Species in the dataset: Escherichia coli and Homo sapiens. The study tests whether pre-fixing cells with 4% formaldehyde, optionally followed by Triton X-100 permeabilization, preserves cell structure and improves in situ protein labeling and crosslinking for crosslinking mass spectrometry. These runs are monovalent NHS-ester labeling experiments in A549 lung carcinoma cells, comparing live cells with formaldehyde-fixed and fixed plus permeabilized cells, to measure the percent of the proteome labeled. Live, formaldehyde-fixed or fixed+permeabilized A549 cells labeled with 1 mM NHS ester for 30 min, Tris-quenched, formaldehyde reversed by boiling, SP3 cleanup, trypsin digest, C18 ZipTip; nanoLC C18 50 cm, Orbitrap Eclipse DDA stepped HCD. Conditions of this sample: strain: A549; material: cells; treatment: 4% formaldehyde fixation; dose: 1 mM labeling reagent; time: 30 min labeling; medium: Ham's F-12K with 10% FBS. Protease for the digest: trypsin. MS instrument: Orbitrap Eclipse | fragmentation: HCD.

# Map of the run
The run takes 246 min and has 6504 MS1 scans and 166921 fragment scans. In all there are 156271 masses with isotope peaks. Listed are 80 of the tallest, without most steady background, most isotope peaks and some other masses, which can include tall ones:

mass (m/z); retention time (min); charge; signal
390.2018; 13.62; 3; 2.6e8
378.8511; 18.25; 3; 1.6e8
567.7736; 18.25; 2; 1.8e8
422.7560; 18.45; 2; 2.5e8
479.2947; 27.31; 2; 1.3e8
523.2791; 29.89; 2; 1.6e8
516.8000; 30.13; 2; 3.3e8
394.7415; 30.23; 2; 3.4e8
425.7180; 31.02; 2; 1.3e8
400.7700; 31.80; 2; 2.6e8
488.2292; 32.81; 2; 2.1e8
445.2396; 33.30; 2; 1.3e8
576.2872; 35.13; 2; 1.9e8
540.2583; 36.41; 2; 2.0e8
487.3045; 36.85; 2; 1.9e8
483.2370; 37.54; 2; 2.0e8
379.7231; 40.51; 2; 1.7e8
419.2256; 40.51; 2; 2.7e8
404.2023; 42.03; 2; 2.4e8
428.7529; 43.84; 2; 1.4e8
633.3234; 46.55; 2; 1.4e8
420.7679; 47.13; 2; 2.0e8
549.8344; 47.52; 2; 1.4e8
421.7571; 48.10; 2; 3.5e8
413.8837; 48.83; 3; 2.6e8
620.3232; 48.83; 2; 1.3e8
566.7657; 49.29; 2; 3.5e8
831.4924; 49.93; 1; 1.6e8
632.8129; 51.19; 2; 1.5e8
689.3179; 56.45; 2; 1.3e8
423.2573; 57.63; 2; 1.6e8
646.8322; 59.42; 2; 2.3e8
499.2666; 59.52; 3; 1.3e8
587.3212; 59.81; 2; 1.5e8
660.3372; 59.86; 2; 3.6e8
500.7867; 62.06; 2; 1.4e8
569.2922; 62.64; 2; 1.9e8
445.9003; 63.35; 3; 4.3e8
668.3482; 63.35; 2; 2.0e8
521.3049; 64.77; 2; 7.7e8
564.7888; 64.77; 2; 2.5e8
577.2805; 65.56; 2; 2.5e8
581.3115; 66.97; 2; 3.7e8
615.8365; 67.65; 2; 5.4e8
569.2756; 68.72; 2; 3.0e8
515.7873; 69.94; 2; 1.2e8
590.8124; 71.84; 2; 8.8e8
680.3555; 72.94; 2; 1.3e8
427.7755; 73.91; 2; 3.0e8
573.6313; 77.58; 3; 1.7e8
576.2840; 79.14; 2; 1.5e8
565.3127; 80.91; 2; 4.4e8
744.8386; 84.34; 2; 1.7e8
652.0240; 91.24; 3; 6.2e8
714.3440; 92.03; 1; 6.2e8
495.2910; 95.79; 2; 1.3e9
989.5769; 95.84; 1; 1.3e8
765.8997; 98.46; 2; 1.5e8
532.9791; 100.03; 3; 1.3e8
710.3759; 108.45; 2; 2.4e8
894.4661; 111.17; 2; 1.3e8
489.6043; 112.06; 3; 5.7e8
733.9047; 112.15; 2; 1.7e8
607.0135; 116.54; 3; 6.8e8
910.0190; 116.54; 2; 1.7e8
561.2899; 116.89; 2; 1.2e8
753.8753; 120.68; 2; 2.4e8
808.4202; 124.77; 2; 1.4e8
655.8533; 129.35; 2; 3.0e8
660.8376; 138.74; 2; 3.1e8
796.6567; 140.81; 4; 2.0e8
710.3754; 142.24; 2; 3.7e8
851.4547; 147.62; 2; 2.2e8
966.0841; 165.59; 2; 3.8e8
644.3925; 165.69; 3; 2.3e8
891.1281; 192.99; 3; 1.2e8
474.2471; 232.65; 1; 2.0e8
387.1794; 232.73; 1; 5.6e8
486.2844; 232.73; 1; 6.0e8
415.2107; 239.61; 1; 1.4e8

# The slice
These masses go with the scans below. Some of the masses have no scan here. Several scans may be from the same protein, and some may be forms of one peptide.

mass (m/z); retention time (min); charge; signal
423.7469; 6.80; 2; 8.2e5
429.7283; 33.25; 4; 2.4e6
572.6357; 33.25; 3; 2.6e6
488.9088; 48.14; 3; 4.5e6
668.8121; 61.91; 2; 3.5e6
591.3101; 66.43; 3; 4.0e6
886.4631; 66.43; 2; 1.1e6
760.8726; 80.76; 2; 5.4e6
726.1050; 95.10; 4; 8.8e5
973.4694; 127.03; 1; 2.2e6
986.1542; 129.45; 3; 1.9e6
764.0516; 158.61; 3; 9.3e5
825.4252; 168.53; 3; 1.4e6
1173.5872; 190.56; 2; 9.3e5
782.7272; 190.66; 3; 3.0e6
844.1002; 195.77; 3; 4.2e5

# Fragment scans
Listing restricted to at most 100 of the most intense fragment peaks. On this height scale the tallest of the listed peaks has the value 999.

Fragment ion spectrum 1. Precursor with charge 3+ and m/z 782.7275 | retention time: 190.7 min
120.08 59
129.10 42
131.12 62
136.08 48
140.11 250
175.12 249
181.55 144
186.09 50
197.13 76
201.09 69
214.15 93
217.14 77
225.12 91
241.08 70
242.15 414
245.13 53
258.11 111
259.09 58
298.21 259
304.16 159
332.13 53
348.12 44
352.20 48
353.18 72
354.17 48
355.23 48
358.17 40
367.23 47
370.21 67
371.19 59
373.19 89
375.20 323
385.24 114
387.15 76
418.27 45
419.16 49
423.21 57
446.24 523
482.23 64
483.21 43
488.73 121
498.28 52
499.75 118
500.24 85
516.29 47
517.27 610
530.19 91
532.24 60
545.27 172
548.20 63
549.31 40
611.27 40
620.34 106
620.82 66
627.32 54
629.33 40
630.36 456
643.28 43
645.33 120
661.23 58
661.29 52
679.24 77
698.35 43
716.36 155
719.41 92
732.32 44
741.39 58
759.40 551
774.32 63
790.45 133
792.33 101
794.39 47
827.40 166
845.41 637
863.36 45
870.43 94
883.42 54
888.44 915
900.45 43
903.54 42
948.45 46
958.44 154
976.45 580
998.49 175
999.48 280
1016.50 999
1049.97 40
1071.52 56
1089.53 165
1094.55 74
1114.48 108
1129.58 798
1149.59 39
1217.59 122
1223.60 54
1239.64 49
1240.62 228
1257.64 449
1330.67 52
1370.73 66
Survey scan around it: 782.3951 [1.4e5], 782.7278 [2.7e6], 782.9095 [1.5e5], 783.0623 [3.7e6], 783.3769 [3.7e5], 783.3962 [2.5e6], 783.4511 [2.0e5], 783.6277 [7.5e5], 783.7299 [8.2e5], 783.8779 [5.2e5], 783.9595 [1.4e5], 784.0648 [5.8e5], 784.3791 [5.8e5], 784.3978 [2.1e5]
Assignments: [(175.12, "y1"), (201.09, "int(EA)"), (214.15, "int(IQ-CO)"), (217.14, "int(MI-CO)"), (241.08, "int(EE-H2O)"), (242.15, "int(IQ)"), (245.13, "int(MI)"), (258.11, "int(QE)"), (259.09, "int(EE)"), (298.21, "b2"), (304.16, "y2"), (332.13, "int(MEA)"), (348.12, "int(SME)"), (353.18, "int(LQE-H2O)"), (355.23, "int(IQL)"), (358.17, "y3-NH3"), (367.23, "b3-H2O"), (370.21, "int(QLQ)"), (371.19, "int(LQE)"), (373.19, "int(MIQ)"), (375.20, "y3"), (385.24, "b3"), (387.15, "int(QEE)"), (419.16, "int(SMEA)"), (423.21, "b7^2"), (446.24, "y4"), (488.73, "b8^2"), (498.28, "b4-H2O"), (499.75, "y9-H2O^2"), (500.24, "y5-NH3"), (516.29, "b4"), (517.27, "y5"), (532.24, "int(K(+56.03)SME)"), (545.27, "b9^2"), (627.32, "b5-H2O"), (629.33, "y11^2"), (630.36, "y6"), (645.33, "b5"), (698.35, "b6-H2O"), (716.36, "b6"), (741.39, "y7-H2O"), (759.40, "y7"), (794.39, "b13^2"), (827.40, "b7-H2O"), (845.41, "b7"), (870.43, "y8-H2O"), (888.44, "y8"), (948.45, "a8"), (958.44, "b8-H2O"), (976.45, "b8"), (998.49, "y9-H2O"), (999.48, "y9-NH3"), (1016.50, "y9"), (1071.52, "b9-H2O"), (1089.53, "b9"), (1129.58, "y10"), (1217.59, "b10"), (1239.64, "y11-H2O"), (1240.62, "y11-NH3"), (1257.64, "y11"), (1330.67, "b11"), (1370.73, "y12")]
Assignment: LK(+56.03)SMEAEMIQLQEELAAAER
Posterior probability: 90%
From: Myosin-9 (MYH9, P35579)

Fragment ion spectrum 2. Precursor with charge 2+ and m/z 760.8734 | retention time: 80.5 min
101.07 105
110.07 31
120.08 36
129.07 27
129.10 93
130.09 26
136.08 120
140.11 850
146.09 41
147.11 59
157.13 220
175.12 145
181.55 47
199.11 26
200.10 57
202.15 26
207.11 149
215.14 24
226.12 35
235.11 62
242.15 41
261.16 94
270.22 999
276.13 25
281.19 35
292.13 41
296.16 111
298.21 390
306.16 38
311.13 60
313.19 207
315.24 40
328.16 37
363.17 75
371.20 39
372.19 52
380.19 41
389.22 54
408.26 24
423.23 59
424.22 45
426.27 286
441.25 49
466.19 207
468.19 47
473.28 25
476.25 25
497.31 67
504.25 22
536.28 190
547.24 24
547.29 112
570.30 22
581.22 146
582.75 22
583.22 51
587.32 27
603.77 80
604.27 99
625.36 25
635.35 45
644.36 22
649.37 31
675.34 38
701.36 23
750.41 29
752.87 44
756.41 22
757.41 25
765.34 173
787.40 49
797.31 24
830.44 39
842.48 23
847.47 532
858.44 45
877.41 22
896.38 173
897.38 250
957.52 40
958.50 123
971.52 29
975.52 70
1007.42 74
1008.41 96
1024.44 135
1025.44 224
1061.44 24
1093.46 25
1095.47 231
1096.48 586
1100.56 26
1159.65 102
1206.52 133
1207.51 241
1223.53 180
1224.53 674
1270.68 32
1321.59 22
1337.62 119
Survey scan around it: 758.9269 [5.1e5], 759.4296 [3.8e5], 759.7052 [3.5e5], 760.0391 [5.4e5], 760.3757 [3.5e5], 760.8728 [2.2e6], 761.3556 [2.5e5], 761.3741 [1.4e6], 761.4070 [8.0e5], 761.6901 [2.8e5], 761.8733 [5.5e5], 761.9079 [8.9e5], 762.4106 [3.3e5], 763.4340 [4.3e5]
Assignments: [(101.07, "imm(Q)"), (157.13, "a1"), (175.12, "y1"), (270.22, "a2"), (281.19, "b2-NH3"), (298.21, "b2"), (306.16, "y2"), (313.19, "b5^2"), (328.16, "int(QAQ)"), (408.26, "b3-H2O"), (426.27, "b3"), (441.25, "int(LQAQ)"), (466.19, "y3"), (497.31, "b4"), (581.22, "y4"), (625.36, "b5"), (756.41, "b6"), (765.34, "y5"), (896.38, "y6"), (1007.42, "y7-NH3"), (1024.44, "y7"), (1095.47, "y8"), (1206.52, "y9-NH3"), (1223.53, "y9")]
Assignment: K(+56.03)LQAQMK(+56.03)DC(+57.02)MR
Posterior probability: 85%
Not ruled out: something else - 15%
From: Myosin-9 (MYH9, P35579)

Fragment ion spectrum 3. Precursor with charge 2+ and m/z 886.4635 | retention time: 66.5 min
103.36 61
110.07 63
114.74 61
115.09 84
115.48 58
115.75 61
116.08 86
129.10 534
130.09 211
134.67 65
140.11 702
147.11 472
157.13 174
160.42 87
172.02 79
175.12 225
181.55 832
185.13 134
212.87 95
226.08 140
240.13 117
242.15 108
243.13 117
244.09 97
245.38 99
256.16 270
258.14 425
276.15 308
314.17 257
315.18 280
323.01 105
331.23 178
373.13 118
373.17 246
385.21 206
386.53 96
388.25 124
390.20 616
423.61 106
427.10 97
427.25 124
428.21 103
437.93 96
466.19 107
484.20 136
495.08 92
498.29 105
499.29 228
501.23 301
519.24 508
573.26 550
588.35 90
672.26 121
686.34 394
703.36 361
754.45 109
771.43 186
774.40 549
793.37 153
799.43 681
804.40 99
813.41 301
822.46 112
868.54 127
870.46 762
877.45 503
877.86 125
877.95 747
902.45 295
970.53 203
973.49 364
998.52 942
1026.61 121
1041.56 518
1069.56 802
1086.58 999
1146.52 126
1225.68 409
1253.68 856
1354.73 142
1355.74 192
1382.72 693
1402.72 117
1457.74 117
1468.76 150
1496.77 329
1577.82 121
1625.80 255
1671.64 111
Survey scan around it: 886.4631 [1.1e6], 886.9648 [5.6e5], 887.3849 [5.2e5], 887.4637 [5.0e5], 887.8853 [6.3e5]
Assignments: [(129.10, "y1-H2O"), (130.09, "y1-NH3"), (147.11, "y1"), (157.13, "int(LA-CO)"), (185.13, "int(LA)"), (226.08, "int(EN-H2O)"), (243.13, "int(EI)"), (244.09, "int(EN)"), (256.16, "int(AK(+56.03))"), (258.14, "y2-H2O"), (276.15, "y2"), (314.17, "int(K(+56.03)E)"), (315.18, "b3"), (373.13, "int(ENE)"), (373.17, "y3-NH3"), (385.21, "int(AK(+56.03)E)"), (390.20, "y3"), (427.25, "int(EILA)"), (428.21, "int(K(+56.03)EN)"), (501.23, "y4-H2O"), (519.24, "y4"), (573.26, "b5"), (686.34, "b6"), (703.36, "y5"), (771.43, "a7"), (774.40, "y6"), (799.43, "b7"), (804.40, "b14-H2O^2"), (813.41, "b14^2"), (870.46, "b8"), (877.45, "prec-H2O^2"), (877.95, "prec-NH3^2"), (902.45, "y7"), (970.53, "a9"), (973.49, "y8"), (998.52, "b9"), (1041.56, "a10"), (1069.56, "b10"), (1086.58, "y9"), (1225.68, "a11"), (1253.68, "b11"), (1354.73, "a12"), (1355.74, "a12 13C"), (1382.72, "b12"), (1457.74, "y12"), (1468.76, "a13"), (1496.77, "b13"), (1625.80, "b14")]
Assignment: ASREEILAQAK(+56.03)ENEK
Posterior probability: 90%
From: Myosin-9 (MYH9, P35579)

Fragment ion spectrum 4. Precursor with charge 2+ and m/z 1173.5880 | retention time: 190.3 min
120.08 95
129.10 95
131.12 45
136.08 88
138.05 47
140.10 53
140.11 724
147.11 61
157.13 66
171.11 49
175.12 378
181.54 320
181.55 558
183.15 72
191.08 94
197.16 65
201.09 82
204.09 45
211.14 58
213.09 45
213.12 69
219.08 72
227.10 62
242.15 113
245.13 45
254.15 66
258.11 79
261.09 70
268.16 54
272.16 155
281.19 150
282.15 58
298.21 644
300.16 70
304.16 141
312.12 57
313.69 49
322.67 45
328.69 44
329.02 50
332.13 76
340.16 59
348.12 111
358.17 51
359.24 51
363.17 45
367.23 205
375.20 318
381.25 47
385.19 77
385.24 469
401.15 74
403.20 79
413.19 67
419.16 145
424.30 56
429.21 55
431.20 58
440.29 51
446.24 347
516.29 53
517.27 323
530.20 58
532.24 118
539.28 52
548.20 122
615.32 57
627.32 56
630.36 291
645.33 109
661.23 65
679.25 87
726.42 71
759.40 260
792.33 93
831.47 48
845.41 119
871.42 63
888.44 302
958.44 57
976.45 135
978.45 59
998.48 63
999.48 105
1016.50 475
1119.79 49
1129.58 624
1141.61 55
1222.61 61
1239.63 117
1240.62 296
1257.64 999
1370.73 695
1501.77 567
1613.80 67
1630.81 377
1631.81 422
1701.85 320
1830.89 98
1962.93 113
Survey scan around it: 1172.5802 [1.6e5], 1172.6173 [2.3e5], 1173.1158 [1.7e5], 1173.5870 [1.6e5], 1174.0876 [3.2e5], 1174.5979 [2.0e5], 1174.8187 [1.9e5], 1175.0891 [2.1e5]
The same neutral mass as scan 1, in a different charge state and at about the same time. Recurring here: scan 1's y5, y6, y7, y8, y9, y10, y11 and y12.
Assignments: [(175.12, "y1"), (191.08, "int(SM-CO)"), (201.09, "int(EA)"), (219.08, "int(SM)"), (242.15, "int(IQ)"), (245.13, "int(MI)"), (254.15, "int(K(+56.03)S-H2O)"), (258.11, "int(QE)"), (261.09, "int(ME)"), (272.16, "int(K(+56.03)S)"), (281.19, "b2-NH3"), (298.21, "b2"), (304.16, "y2"), (332.13, "int(MEA)"), (348.12, "int(SME)"), (358.17, "y3-NH3"), (367.23, "b3-H2O"), (375.20, "y3"), (385.19, "int(K(+56.03)SM-H2O)"), (385.24, "b3"), (403.20, "int(K(+56.03)SM)"), (419.16, "int(SMEA)"), (429.21, "y4-NH3"), (446.24, "y4"), (516.29, "b4"), (517.27, "y5"), (532.24, "int(K(+56.03)SME)"), (627.32, "b5-H2O"), (630.36, "y6"), (645.33, "b5"), (759.40, "y7"), (845.41, "b7"), (871.42, "y8-NH3"), (888.44, "y8"), (958.44, "b8-H2O"), (976.45, "b8"), (998.48, "y9-H2O"), (999.48, "y9-NH3"), (1016.50, "y9"), (1129.58, "y10"), (1239.63, "y11-H2O"), (1240.62, "y11-NH3"), (1257.64, "y11"), (1370.73, "y12"), (1501.77, "y13"), (1630.81, "y14"), (1631.81, "y14 13C"), (1701.85, "y15"), (1830.89, "y16")]
Assignment: LK(+56.03)SMEAEMIQLQEELAAAER
Posterior probability: 90%
From: Myosin-9 (MYH9, P35579)

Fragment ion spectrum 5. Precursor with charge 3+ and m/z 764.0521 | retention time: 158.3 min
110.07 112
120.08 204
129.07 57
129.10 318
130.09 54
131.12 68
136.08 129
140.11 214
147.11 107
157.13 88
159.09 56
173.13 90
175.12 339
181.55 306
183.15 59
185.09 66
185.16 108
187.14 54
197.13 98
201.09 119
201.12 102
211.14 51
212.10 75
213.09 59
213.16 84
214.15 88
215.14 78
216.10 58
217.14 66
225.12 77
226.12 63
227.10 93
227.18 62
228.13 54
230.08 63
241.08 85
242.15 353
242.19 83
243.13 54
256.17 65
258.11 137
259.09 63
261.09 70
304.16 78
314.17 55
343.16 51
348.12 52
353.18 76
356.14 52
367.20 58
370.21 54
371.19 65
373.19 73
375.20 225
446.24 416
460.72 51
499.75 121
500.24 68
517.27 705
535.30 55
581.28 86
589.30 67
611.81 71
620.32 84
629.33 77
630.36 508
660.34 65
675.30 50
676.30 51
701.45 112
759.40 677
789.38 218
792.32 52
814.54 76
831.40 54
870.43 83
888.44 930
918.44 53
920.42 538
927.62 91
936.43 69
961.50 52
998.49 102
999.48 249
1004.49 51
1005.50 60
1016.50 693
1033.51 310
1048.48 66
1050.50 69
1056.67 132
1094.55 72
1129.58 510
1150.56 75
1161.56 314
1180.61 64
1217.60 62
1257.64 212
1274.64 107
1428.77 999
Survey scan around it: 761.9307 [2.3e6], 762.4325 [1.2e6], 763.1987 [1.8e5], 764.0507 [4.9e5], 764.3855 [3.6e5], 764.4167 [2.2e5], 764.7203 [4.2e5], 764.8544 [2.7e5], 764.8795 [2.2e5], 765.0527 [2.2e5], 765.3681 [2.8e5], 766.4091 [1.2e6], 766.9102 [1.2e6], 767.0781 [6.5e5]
Compared with scan 1, the neutral mass is about 56.03 Da lighter. The peaks in common include that scan's y5, y6, y7, y8, y9, y10, y11 and y11^2. Shifted by that mass: that scan's b2 to 242.19, b5 to 589.30, b6 to 660.34, b7 to 789.38, b8 to 920.42.
Assignments: [(175.12, "y1"), (201.09, "int(EA)"), (214.15, "int(IQ-CO)"), (215.14, "int(EL-CO)"), (225.12, "int(EL-H2O)"), (241.08, "int(EE-H2O)"), (242.15, "int(IQ)"), (242.19, "b2"), (243.13, "int(EL)"), (256.17, "int(LAA)"), (258.11, "int(QE)"), (259.09, "int(EE)"), (261.09, "int(ME)"), (304.16, "y2"), (314.17, "int(ELA)"), (343.16, "int(AAAE)"), (348.12, "int(SME)"), (353.18, "int(LQE-H2O)"), (370.21, "int(QLQ)"), (371.19, "int(LQE)"), (373.19, "int(MIQ)"), (375.20, "y3"), (446.24, "y4"), (460.72, "b8^2"), (499.75, "y9-H2O^2"), (500.24, "y5-NH3"), (517.27, "y5"), (581.28, "b10^2"), (589.30, "b5"), (620.32, "y11-H2O^2"), (629.33, "y11^2"), (630.36, "y6"), (660.34, "b6"), (759.40, "y7"), (789.38, "b7"), (870.43, "y8-H2O"), (888.44, "y8"), (920.42, "b8"), (998.49, "y9-H2O"), (999.48, "y9-NH3"), (1016.50, "y9"), (1033.51, "b9"), (1129.58, "y10"), (1161.56, "b10"), (1257.64, "y11"), (1274.64, "b11")]
Assignment: LKSMEAEMIQLQEELAAAER
Posterior probability: 99%
From: Myosin-9 (MYH9, P35579)

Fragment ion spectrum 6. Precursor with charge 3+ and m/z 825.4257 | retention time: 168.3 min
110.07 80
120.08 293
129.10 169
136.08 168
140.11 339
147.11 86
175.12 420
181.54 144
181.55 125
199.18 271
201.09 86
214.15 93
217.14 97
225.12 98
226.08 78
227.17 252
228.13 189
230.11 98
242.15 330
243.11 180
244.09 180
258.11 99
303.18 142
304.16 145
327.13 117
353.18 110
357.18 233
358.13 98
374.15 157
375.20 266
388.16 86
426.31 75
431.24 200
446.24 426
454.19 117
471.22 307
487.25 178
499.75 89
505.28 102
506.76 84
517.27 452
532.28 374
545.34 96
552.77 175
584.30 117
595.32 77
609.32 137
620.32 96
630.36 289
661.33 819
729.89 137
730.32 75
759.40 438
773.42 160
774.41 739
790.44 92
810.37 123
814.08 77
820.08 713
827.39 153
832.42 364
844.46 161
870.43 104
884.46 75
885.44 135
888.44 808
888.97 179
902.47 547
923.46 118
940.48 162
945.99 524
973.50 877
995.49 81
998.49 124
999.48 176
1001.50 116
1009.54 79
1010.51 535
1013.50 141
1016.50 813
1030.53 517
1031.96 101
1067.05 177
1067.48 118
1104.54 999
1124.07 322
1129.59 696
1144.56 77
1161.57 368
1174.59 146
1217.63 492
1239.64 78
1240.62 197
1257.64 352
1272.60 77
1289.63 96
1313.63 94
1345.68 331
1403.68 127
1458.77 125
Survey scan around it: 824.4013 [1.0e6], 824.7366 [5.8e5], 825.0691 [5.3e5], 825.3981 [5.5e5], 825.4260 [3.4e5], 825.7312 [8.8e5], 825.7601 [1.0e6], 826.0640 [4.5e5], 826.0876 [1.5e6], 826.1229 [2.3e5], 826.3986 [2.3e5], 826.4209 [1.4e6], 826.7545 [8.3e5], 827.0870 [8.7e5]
Compared with scan 4, this peptide measures about 128.09 Da heavier. Recurring here: scan 4's y4, y5, y6, y7, y8, y9, y10 and y11. Shifted by that mass: scan 4's b2 to 426.31 (b3 here), b5 to 773.42 (b6 here), b7 to 973.50 (b8 here), b8 to 1104.54 (b9 here).
Assignments: [(175.12, "y1"), (201.09, "int(EA)"), (214.15, "int(IQ-CO)"), (230.11, "int(QE-CO)"), (242.15, "int(IQ)"), (258.11, "int(QE)"), (304.16, "y2"), (375.20, "y3"), (426.31, "b3"), (446.24, "y4"), (487.25, "b8^2"), (499.75, "y9-H2O^2"), (517.27, "y5"), (552.77, "b9^2"), (609.32, "b10^2"), (620.32, "y11-H2O^2"), (630.36, "y6"), (729.89, "b12^2"), (759.40, "y7"), (773.42, "b6"), (844.46, "b7"), (870.43, "y8-H2O"), (888.44, "y8"), (973.50, "b8"), (998.49, "y9-H2O"), (999.48, "y9-NH3"), (1016.50, "y9"), (1104.54, "b9"), (1129.59, "y10"), (1217.63, "b10"), (1239.64, "y11-H2O"), (1240.62, "y11-NH3"), (1257.64, "y11"), (1345.68, "b11"), (1458.77, "b12")]
Assignment: KLK(+56.03)SMEAEMIQLQEELAAAER
Posterior probability: 85%
Not ruled out: something else - 15%
From: Myosin-9 (MYH9, P35579)

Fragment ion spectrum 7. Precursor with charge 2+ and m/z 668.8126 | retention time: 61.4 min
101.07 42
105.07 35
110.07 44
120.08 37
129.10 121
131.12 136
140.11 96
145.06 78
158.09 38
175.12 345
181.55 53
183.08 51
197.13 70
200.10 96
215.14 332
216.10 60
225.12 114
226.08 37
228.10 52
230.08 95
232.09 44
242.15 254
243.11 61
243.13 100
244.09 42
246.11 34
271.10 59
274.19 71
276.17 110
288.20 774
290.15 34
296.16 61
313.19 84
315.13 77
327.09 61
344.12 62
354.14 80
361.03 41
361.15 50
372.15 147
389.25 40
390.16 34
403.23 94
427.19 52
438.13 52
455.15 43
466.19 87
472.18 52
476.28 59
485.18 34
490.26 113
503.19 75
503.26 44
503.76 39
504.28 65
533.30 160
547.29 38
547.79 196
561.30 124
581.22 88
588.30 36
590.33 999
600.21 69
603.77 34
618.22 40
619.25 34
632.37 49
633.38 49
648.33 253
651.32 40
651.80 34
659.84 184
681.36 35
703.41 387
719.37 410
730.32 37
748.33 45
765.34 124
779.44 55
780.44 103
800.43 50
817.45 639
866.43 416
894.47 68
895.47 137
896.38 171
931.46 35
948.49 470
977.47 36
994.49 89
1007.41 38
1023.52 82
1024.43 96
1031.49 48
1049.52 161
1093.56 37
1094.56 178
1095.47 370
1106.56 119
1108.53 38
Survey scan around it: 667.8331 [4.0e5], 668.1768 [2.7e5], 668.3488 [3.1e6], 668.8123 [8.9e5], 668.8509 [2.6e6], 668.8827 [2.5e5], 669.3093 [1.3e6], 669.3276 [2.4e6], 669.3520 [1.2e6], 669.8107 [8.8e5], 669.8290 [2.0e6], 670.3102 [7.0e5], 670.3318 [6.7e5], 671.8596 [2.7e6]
Relative to scan 2, this peptide measures about 184.12 Da lighter. The peaks in common include that scan's y1, y3, y4, y5, y6, y7 and y8. Shifted by that mass: scan 2's b3 to 242.15 (b2 here), b4 to 313.19 (b3 here).
Assignments: [(101.07, "imm(Q)"), (158.09, "y1-NH3"), (175.12, "y1"), (225.12, "b2-NH3"), (242.15, "b2"), (296.16, "b3-NH3"), (313.19, "b3"), (466.19, "y3"), (581.22, "y4"), (765.34, "y5"), (896.38, "y6"), (1007.41, "y7-NH3"), (1024.43, "y7"), (1095.47, "y8")]
Assignment: LQAQMK(+56.03)DC(+57.02)MR
Posterior probability: 90%
From: Myosin-9 (MYH9, P35579)

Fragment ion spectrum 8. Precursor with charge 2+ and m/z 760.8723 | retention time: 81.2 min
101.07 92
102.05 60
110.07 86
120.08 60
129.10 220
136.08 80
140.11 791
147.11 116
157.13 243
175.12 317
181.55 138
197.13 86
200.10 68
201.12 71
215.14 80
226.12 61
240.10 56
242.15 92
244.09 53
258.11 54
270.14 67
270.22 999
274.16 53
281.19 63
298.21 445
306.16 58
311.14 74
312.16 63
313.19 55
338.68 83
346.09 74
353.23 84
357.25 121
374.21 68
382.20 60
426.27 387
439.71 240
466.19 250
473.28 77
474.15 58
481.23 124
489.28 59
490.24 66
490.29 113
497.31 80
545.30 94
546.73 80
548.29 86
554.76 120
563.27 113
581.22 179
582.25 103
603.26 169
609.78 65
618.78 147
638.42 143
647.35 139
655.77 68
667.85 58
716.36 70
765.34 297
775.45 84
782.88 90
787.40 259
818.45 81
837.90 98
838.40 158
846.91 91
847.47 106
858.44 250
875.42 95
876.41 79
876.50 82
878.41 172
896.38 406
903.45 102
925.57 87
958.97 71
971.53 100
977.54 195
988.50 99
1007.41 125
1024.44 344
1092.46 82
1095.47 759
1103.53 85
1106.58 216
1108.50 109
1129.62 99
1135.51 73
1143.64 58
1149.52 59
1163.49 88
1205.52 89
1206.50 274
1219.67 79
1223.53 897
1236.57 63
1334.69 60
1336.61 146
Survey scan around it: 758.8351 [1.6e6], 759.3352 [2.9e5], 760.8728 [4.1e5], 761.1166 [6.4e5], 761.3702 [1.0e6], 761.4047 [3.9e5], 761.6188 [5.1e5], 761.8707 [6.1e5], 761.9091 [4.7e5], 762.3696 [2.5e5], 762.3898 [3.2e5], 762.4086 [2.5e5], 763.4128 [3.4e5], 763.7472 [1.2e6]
The same precursor as scan 2. The peaks in common include scan 2's y2, y3, y4, y5, y6, y7, y8 and y9.
Assignments: [(101.07, "imm(Q)"), (157.13, "a1"), (175.12, "y1"), (200.10, "int(QA)"), (242.15, "int(LQ)"), (270.22, "a2"), (281.19, "b2-NH3"), (298.21, "b2"), (306.16, "y2"), (313.19, "b5^2"), (426.27, "b3"), (466.19, "y3"), (497.31, "b4"), (581.22, "y4"), (603.26, "y9-H2O^2"), (765.34, "y5"), (896.38, "y6"), (1007.41, "y7-NH3"), (1024.44, "y7"), (1095.47, "y8"), (1205.52, "y9-H2O"), (1206.50, "y9-NH3"), (1223.53, "y9"), (1336.61, "y10")]
Assignment: K(+56.03)LQAQMK(+56.03)DC(+57.02)MR
Posterior probability: 90%
From: Myosin-9 (MYH9, P35579)

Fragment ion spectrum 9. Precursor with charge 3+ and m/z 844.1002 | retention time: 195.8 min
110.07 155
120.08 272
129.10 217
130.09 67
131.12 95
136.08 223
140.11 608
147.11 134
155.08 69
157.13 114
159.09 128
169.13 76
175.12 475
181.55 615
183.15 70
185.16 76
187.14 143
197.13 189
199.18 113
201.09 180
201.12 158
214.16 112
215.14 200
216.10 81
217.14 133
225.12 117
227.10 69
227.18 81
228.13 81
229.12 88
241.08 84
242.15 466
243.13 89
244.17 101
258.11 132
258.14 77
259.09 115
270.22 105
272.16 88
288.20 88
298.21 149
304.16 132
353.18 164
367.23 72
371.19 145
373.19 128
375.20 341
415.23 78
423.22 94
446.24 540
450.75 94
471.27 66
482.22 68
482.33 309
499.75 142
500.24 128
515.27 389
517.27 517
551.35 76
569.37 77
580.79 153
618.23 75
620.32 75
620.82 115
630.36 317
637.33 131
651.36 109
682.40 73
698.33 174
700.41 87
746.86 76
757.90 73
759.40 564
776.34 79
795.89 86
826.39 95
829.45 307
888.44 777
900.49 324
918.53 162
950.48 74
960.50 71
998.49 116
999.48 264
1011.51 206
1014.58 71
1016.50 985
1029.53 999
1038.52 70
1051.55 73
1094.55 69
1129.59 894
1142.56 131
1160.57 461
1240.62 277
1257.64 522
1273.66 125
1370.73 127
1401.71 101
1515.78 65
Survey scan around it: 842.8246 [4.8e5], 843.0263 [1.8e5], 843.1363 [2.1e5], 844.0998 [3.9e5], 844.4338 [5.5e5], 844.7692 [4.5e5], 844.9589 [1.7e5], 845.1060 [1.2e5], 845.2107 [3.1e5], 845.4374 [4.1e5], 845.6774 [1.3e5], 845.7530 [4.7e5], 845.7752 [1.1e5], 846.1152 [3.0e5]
Relative to scan 6, this peptide measures about 56.02 Da heavier. The peaks in common include scan 6's y4, y5, y6, y7, y8, y9, y10 and y11. Moved by the same mass, divided by the ion's charge: scan 6's b3 to 482.33, b6 to 829.45, b7 to 900.49, b8 to 1029.53, b8^2 to 515.27.
Assignments: [(157.13, "a1"), (175.12, "y1"), (201.09, "int(EA)"), (214.16, "int(IQ-CO)"), (215.14, "int(EL-CO)"), (225.12, "int(EL-H2O)"), (241.08, "int(EE-H2O)"), (242.15, "int(IQ)"), (243.13, "int(EL)"), (244.17, "int(K(+56.03)S-CO)"), (258.11, "int(QE)"), (259.09, "int(EE)"), (270.22, "a2"), (272.16, "int(K(+56.03)S)"), (298.21, "b2"), (304.16, "y2"), (353.18, "int(LQE-H2O)"), (371.19, "int(LQE)"), (373.19, "int(MIQ)"), (375.20, "y3"), (415.23, "b6^2"), (446.24, "y4"), (450.75, "b7^2"), (482.33, "b3"), (499.75, "y9-H2O^2"), (500.24, "y5-NH3"), (515.27, "b8^2"), (517.27, "y5"), (551.35, "b4-H2O"), (569.37, "b4"), (580.79, "b9^2"), (620.32, "y11-H2O^2"), (630.36, "y6"), (637.33, "b10^2"), (682.40, "b5-H2O"), (700.41, "b5"), (757.90, "b12^2"), (759.40, "y7"), (829.45, "b6"), (888.44, "y8"), (900.49, "b7"), (998.49, "y9-H2O"), (999.48, "y9-NH3"), (1011.51, "b8-H2O"), (1016.50, "y9"), (1029.53, "b8"), (1129.59, "y10"), (1142.56, "b9-H2O"), (1160.57, "b9"), (1240.62, "y11-NH3"), (1257.64, "y11"), (1273.66, "b10"), (1370.73, "y12"), (1401.71, "b11")]
Assignment: (+56.03)-KLK(+56.03)SMEAEMIQLQEELAAAER
Posterior probability: 60%
Not ruled out: K(+56.03)LK(+56.03)SMEAEMIQLQEELAAAER - 10%; something else - 30%
From: Myosin-9 (MYH9, P35579), if the peptide is right

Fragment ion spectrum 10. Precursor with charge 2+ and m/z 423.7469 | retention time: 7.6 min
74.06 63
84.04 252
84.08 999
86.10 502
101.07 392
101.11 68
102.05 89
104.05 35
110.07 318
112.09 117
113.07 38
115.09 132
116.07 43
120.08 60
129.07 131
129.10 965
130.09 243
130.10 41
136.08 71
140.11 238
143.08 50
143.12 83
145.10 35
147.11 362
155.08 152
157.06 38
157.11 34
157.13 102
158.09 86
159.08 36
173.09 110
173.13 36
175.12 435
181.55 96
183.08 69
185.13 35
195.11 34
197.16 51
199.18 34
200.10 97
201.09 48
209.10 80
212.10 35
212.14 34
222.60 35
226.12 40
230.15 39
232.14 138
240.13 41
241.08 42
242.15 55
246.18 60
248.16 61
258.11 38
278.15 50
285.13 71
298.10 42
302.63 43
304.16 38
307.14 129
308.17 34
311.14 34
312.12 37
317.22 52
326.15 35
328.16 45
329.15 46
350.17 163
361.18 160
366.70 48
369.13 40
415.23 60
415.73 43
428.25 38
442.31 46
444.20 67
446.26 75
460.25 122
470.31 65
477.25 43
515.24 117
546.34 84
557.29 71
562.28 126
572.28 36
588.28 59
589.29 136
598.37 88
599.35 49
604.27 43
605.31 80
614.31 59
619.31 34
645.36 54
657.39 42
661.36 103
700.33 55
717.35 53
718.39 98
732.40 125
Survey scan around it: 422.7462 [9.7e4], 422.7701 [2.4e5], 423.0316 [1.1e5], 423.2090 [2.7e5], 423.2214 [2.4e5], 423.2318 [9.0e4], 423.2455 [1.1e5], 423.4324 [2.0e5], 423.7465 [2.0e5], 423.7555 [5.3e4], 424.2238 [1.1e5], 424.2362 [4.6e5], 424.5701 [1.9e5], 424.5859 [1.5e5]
Assignments: [(84.04, "imm(Q-NH3)"), (84.08, "imm(K-NH3)"), (86.10, "imm(L/I)"), (101.07, "imm(Q)"), (101.11, "a1"), (104.05, "imm(M)"), (129.10, "y1-H2O"), (130.09, "y1-NH3"), (147.11, "y1"), (212.14, "b4-H2O^2"), (278.15, "y2"), (415.23, "prec-NH3^2"), (477.25, "y4"), (588.28, "y5-NH3"), (605.31, "y5"), (718.39, "y6")]
Assignment: KLQAQMK
Posterior probability: 98%
From: Myosin-9 (MYH9, P35579) (or a close relative)

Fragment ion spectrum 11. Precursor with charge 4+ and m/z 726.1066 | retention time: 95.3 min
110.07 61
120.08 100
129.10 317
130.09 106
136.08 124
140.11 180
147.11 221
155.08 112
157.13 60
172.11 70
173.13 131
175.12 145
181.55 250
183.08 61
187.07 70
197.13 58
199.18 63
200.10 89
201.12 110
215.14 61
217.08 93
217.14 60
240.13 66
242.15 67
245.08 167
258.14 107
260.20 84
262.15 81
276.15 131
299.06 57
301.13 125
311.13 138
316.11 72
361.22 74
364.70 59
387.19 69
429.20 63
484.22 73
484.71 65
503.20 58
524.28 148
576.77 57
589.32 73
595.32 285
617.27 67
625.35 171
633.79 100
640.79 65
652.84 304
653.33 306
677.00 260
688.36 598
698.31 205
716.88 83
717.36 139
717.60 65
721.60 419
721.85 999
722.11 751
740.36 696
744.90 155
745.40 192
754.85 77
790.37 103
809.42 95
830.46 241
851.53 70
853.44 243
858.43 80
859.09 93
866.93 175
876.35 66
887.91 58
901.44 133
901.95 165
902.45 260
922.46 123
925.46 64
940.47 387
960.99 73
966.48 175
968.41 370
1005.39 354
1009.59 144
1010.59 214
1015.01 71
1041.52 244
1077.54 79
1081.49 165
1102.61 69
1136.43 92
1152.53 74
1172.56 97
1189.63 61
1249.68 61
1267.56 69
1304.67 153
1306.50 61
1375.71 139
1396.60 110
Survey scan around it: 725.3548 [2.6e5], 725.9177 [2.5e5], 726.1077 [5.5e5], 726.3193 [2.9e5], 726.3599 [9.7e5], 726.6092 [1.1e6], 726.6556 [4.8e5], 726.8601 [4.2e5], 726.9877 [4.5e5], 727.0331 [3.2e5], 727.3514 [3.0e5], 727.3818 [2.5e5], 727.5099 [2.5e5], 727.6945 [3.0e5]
Assignments: [(129.10, "y1-H2O"), (130.09, "y1-NH3"), (147.11, "y1"), (172.11, "a2"), (183.08, "b2-NH3"), (187.07, "int(AD)"), (200.10, "b2"), (217.08, "int(DE-CO)"), (242.15, "int(GAL)"), (245.08, "int(DE)"), (258.14, "y2-H2O"), (276.15, "y2"), (311.13, "b3-NH3"), (316.11, "int(ADE)"), (387.19, "y3-H2O"), (429.20, "int(DELA)"), (484.22, "b8-H2O^2"), (484.71, "b8-NH3^2"), (576.77, "b10-NH3^2"), (589.32, "y5"), (595.32, "y12^2"), (633.79, "b11-H2O^2"), (652.84, "y13^2"), (688.36, "y14^2"), (698.31, "b12-H2O^2"), (721.60, "prec-H2O^4"), (721.85, "prec-NH3^4"), (722.11, "prec-NH3^4 13C"), (744.90, "y15^2"), (745.40, "y15^2 13C"), (754.85, "b13-H2O^2"), (790.37, "b14-H2O^2"), (809.42, "y16^2"), (830.46, "y8"), (866.93, "y17^2"), (901.44, "y25^3"), (902.45, "y18^2"), (968.41, "b8-NH3"), (1015.01, "y20-NH3^2"), (1081.49, "b9-NH3"), (1102.61, "y11"), (1152.53, "b10-NH3"), (1189.63, "y12"), (1267.56, "b11-NH3"), (1304.67, "y13"), (1375.71, "y14"), (1396.60, "b12-NH3")]
Assignment: QAQQERDELADEIAN(+0.98)SSGKGALALEEK
Posterior probability: 99%
From: Myosin-9 (MYH9, P35579)

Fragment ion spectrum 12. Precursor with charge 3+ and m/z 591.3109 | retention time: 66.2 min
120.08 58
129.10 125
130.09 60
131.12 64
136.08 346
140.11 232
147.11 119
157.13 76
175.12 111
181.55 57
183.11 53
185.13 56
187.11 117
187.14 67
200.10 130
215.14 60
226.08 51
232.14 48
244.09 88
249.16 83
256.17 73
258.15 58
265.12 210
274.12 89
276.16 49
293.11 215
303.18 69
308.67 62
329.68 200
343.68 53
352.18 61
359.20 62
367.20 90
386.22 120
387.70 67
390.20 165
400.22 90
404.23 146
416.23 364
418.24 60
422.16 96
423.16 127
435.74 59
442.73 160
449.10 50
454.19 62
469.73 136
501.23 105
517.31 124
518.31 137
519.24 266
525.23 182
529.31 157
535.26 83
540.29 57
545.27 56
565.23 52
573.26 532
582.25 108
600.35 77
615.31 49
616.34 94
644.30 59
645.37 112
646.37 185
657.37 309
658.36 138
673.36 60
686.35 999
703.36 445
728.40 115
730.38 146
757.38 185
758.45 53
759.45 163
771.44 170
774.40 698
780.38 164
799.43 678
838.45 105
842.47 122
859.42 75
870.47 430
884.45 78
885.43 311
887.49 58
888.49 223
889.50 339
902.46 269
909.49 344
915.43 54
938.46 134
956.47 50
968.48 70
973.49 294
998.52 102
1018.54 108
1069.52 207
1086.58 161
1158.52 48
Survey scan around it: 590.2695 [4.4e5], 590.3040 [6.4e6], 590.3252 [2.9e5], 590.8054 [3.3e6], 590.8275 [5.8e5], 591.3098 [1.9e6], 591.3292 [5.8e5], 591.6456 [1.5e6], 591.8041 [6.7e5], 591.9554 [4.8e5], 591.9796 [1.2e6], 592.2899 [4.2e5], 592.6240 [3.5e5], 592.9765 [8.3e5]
Same neutral mass as scan 3, in a different charge state and at about the same time. The peaks in common include scan 3's y2, y3, y4, y5, y6, y7, y8 and y9.
Assignments: [(129.10, "y1-H2O"), (130.09, "y1-NH3"), (147.11, "y1"), (157.13, "int(LA-CO)"), (185.13, "int(LA)"), (200.10, "int(AQ)"), (226.08, "int(EN-H2O)"), (244.09, "int(EN)"), (256.17, "int(AK(+56.03))"), (258.15, "y2-H2O"), (276.16, "y2"), (343.68, "b6^2"), (352.18, "y5^2"), (387.70, "y6^2"), (390.20, "y3"), (400.22, "b7^2"), (435.74, "b8^2"), (442.73, "y7-H2O^2"), (501.23, "y4-H2O"), (519.24, "y4"), (545.27, "a5"), (573.26, "b5"), (686.35, "b6"), (703.36, "y5"), (771.44, "a7"), (774.40, "y6"), (799.43, "b7"), (870.47, "b8"), (884.45, "y7-H2O"), (885.43, "y7-NH3"), (902.46, "y7"), (956.47, "y8-NH3"), (973.49, "y8"), (998.52, "b9"), (1086.58, "y9")]
Assignment: ASREEILAQAK(+56.03)ENEK
Posterior probability: 90%
From: Myosin-9 (MYH9, P35579)

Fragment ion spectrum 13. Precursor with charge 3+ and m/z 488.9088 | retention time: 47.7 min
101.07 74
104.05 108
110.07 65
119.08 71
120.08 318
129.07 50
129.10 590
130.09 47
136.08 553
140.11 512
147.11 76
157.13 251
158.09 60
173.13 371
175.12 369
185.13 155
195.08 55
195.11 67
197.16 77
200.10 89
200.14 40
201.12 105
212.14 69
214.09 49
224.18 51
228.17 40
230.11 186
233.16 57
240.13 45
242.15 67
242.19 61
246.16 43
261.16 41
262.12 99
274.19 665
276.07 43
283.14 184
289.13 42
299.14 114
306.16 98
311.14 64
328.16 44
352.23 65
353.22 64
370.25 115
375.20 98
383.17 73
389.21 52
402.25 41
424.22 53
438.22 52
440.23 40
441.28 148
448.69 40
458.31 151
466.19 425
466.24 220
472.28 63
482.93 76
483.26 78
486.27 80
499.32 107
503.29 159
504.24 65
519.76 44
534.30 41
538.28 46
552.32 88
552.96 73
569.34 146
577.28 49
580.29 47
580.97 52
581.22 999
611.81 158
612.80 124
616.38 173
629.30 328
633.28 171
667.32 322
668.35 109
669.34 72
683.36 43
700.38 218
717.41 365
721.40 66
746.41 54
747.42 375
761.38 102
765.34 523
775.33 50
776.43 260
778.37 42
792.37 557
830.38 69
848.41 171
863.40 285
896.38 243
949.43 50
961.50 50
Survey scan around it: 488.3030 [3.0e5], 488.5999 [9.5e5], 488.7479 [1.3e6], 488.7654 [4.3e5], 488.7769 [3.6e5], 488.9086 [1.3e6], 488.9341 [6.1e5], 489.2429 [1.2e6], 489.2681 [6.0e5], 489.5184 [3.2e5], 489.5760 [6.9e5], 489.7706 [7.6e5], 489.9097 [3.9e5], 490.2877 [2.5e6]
Relative to scan 8, this peptide measures about 56.03 Da lighter. Recurring here: that scan's y1, y2, y3, y4, y5 and y6. Shifted by that mass: scan 8's b2 to 242.19, b3 to 370.25, b4 to 441.28.
Assignments: [(101.07, "imm(Q)"), (104.05, "imm(M)"), (158.09, "y1-NH3"), (175.12, "y1"), (212.14, "b4-H2O^2"), (224.18, "b2-H2O"), (242.19, "b2"), (289.13, "y2-NH3"), (306.16, "y2"), (328.16, "int(QAQ)"), (352.23, "b3-H2O"), (353.22, "b3-NH3"), (370.25, "b3"), (383.17, "y5^2"), (441.28, "b4"), (448.69, "y6^2"), (466.19, "y3"), (552.32, "b5-NH3"), (569.34, "b5"), (580.29, "b9^2"), (581.22, "y4"), (683.36, "b6-NH3"), (700.38, "b6"), (765.34, "y5"), (896.38, "y6")]
Assignment: KLQAQMK(+56.03)DC(+57.02)MR
Posterior probability: 90%
From: Myosin-9 (MYH9, P35579)

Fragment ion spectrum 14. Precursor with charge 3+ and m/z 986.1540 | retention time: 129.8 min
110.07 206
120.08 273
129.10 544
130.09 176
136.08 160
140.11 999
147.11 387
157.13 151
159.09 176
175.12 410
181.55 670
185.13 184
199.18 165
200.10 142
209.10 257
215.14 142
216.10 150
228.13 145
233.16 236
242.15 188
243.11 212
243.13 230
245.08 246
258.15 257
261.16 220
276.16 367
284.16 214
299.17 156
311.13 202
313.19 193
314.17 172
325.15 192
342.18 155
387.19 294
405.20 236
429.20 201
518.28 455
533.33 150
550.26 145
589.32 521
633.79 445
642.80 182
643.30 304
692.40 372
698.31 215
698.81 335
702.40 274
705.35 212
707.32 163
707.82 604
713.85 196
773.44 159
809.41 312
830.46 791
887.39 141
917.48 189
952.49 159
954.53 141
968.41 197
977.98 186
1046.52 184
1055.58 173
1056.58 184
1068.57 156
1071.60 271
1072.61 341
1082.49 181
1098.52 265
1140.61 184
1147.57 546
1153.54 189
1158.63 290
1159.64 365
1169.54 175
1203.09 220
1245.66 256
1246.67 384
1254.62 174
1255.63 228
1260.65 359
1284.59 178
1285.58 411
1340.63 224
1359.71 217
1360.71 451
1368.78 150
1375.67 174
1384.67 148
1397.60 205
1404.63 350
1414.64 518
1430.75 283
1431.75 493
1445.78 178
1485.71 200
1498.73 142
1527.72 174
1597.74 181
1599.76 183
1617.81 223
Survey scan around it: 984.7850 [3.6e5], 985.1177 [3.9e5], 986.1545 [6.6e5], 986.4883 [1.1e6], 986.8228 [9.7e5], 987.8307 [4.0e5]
Compared with scan 11, the neutral mass is about 55.04 Da heavier. Shared peaks include that scan's b2, y1, y2, y5 and y8. Shifted by that mass: that scan's y13 to 1359.71, y14 to 1430.75.
Assignments: [(129.10, "y1-H2O"), (130.09, "y1-NH3"), (147.11, "y1"), (200.10, "b2"), (242.15, "int(GAL)"), (258.15, "y2-H2O"), (276.16, "y2"), (299.17, "int(IAN)"), (311.13, "b3-NH3"), (313.19, "int(K(+56.03)GA)"), (314.17, "int(ELA)"), (387.19, "y3-H2O"), (405.20, "y3"), (429.20, "int(DELA)"), (518.28, "y4"), (589.32, "y5"), (633.79, "b11-H2O^2"), (642.80, "b11^2"), (698.31, "b12-H2O^2"), (698.81, "b12-H2O^2 13C"), (702.40, "y6"), (707.32, "b12^2"), (773.44, "y7"), (830.46, "y8"), (968.41, "b8-NH3"), (1071.60, "y10"), (1072.61, "y10 13C"), (1098.52, "b9"), (1158.63, "y11"), (1159.64, "y11 13C"), (1169.54, "b10"), (1245.66, "y12"), (1246.67, "y12 13C"), (1284.59, "b11"), (1359.71, "y13"), (1430.75, "y14"), (1431.75, "y14 13C"), (1597.74, "b14")]
Assignment: QAQQERDELADEIANSSGK(+56.03)GALALEEK
Posterior probability: 90%
From: Myosin-9 (MYH9, P35579)

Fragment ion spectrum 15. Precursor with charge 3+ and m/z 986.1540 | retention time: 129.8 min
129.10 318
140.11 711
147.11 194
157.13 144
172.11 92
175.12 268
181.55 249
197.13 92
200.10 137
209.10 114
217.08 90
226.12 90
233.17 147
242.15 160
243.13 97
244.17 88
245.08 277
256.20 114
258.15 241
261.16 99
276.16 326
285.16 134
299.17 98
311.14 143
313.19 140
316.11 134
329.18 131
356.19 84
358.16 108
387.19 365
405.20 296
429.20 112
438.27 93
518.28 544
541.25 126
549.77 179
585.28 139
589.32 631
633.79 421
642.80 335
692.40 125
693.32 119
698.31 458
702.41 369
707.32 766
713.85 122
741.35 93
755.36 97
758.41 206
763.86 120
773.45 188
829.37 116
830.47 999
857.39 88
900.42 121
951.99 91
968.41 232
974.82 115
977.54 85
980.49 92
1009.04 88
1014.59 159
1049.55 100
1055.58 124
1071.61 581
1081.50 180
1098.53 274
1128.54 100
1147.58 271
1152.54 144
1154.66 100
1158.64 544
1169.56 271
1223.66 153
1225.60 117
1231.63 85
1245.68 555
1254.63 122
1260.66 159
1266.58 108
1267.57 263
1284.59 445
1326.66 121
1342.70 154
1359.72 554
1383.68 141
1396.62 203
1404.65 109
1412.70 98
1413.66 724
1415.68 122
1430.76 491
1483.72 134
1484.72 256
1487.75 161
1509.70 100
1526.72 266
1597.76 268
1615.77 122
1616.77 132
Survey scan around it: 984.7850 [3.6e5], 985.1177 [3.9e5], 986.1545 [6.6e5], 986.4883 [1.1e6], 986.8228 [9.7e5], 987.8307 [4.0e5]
The same precursor as scan 14 and at about the same time. The peaks in common include scan 14's y6, y7, y8, y10, y11, y12, y13 and y14.
Assignments: [(129.10, "y1-H2O"), (147.11, "y1"), (172.11, "a2"), (200.10, "b2"), (217.08, "int(DE-CO)"), (242.15, "int(GK(+56.03))"), (243.13, "int(EL)"), (245.08, "int(DE)"), (258.15, "y2-H2O"), (276.16, "y2"), (299.17, "int(IAN)"), (311.14, "b3-NH3"), (313.19, "int(K(+56.03)GA)"), (316.11, "int(ADE)"), (329.18, "int(SGK(+56.03))"), (358.16, "int(DEL)"), (387.19, "y3-H2O"), (405.20, "y3"), (429.20, "int(DELA)"), (518.28, "y4"), (541.25, "b9-NH3^2"), (549.77, "b9^2"), (585.28, "b10^2"), (589.32, "y5"), (633.79, "b11-H2O^2"), (642.80, "b11^2"), (698.31, "b12-H2O^2"), (702.41, "y6"), (707.32, "b12^2"), (763.86, "b13^2"), (773.45, "y7"), (830.47, "y8"), (968.41, "b8-NH3"), (980.49, "prec-NH3^3"), (1014.59, "y9"), (1071.61, "y10"), (1081.50, "b9-NH3"), (1098.53, "b9"), (1152.54, "b10-NH3"), (1158.64, "y11"), (1169.56, "b10"), (1245.68, "y12"), (1266.58, "b11-H2O"), (1267.57, "b11-NH3"), (1284.59, "b11"), (1342.70, "y13-NH3"), (1359.72, "y13"), (1396.62, "b12-NH3"), (1430.76, "y14"), (1509.70, "b13-NH3"), (1526.72, "b13"), (1597.76, "b14")]
Assignment: QAQQERDELADEIANSSGK(+56.03)GALALEEK
Posterior probability: 90%
From: Myosin-9 (MYH9, P35579)

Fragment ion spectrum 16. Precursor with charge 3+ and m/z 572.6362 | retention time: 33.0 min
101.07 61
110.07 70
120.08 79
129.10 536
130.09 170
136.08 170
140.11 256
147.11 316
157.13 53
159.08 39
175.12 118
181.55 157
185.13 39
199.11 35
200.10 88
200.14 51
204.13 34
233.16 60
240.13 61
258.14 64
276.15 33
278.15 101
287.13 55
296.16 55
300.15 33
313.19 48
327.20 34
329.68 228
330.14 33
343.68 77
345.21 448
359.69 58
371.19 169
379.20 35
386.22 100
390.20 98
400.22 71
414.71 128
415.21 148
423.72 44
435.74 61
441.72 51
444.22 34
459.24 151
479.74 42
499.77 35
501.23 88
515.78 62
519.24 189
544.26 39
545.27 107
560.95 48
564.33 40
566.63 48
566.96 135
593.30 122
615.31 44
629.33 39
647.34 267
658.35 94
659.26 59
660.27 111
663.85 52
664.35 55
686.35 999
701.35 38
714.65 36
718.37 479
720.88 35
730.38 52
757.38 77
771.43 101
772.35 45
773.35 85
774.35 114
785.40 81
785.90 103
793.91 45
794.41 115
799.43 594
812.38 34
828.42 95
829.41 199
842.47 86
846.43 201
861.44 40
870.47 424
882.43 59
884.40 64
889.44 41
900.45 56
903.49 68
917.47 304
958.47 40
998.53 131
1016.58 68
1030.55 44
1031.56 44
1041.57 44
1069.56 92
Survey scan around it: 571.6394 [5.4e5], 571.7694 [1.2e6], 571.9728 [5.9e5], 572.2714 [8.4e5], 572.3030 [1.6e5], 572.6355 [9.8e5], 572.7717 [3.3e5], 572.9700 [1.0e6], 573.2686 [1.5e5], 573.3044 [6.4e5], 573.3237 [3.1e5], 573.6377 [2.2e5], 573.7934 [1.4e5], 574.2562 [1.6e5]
Against scan 12, this peptide measures about 56.02 Da lighter. The peaks in common include that scan's b7^2, b8, b8^2, b9, y1, y2, y3 and y4. Shifted by that mass, divided by the ion's charge: that scan's y5 to 647.34, y6 to 718.37, y6^2 to 359.69, y7 to 846.43, y8 to 917.47.
Assignments: [(101.07, "imm(Q)"), (129.10, "y1-H2O"), (130.09, "y1-NH3"), (147.11, "y1"), (157.13, "int(LA-CO)"), (159.08, "b2"), (185.13, "int(LA)"), (200.10, "int(AQ)"), (200.14, "int(AK)"), (258.14, "y2-H2O"), (276.15, "y2"), (287.13, "b5^2"), (313.19, "int(LAQ)"), (343.68, "b6^2"), (359.69, "y6^2"), (390.20, "y3"), (400.22, "b7^2"), (414.71, "y7-H2O^2"), (415.21, "y7-NH3^2"), (423.72, "y7^2"), (435.74, "b8^2"), (444.22, "b4"), (459.24, "y8^2"), (499.77, "b9^2"), (501.23, "y4-H2O"), (515.78, "y9^2"), (519.24, "y4"), (566.63, "prec-H2O^3"), (566.96, "prec-NH3^3"), (629.33, "y5-H2O"), (647.34, "y5"), (658.35, "a6"), (663.85, "b12^2"), (664.35, "b12^2 13C"), (686.35, "b6"), (718.37, "y6"), (720.88, "b13^2"), (771.43, "a7"), (785.40, "b14^2"), (785.90, "b14^2 13C"), (799.43, "b7"), (828.42, "y7-H2O"), (829.41, "y7-NH3"), (842.47, "a8"), (846.43, "y7"), (870.47, "b8"), (900.45, "y8-NH3"), (917.47, "y8"), (998.53, "b9"), (1030.55, "y9"), (1031.56, "y9 13C"), (1041.57, "a10"), (1069.56, "b10")]
Assignment: ASREEILAQAKENEK
Posterior probability: 99%
From: Myosin-9 (MYH9, P35579)

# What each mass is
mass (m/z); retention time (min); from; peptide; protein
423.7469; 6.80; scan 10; KLQAQMK; MYH9 (or a close relative)
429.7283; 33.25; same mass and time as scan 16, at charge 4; ASREEILAQAKENEK; MYH9
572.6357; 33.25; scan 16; ASREEILAQAKENEK; MYH9
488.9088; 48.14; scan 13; KLQAQMK(+56.03)DC(+57.02)MR; MYH9
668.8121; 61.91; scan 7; LQAQMK(+56.03)DC(+57.02)MR; MYH9
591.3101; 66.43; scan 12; ASREEILAQAK(+56.03)ENEK; MYH9
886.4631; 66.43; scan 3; ASREEILAQAK(+56.03)ENEK; MYH9
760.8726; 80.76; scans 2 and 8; K(+56.03)LQAQMK(+56.03)DC(+57.02)MR; MYH9
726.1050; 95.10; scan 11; QAQQERDELADEIAN(+0.98)SSGKGALALEEK; MYH9
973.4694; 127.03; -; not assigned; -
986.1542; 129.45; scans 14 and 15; QAQQERDELADEIANSSGK(+56.03)GALALEEK; MYH9
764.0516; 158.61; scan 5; LKSMEAEMIQLQEELAAAER; MYH9
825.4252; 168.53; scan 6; KLK(+56.03)SMEAEMIQLQEELAAAER; MYH9
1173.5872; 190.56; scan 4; LK(+56.03)SMEAEMIQLQEELAAAER; MYH9
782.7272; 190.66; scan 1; LK(+56.03)SMEAEMIQLQEELAAAER; MYH9
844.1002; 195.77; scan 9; (+56.03)-KLK(+56.03)SMEAEMIQLQEELAAAER (uncertain); MYH9, if the peptide is right

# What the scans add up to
- Scans 1, 2, 3, 4, 5, 6, 7, 8, 10, 11, 12, 13, 14, 15 and 16: 7 peptides of Myosin-9 (MYH9, P35579). These scans cover residues 1642-1652, 1659-1694 and 1698-1724 of its 1960 residues. 1 of the peptides could also come from a close relative. Scan 9 may belong here too.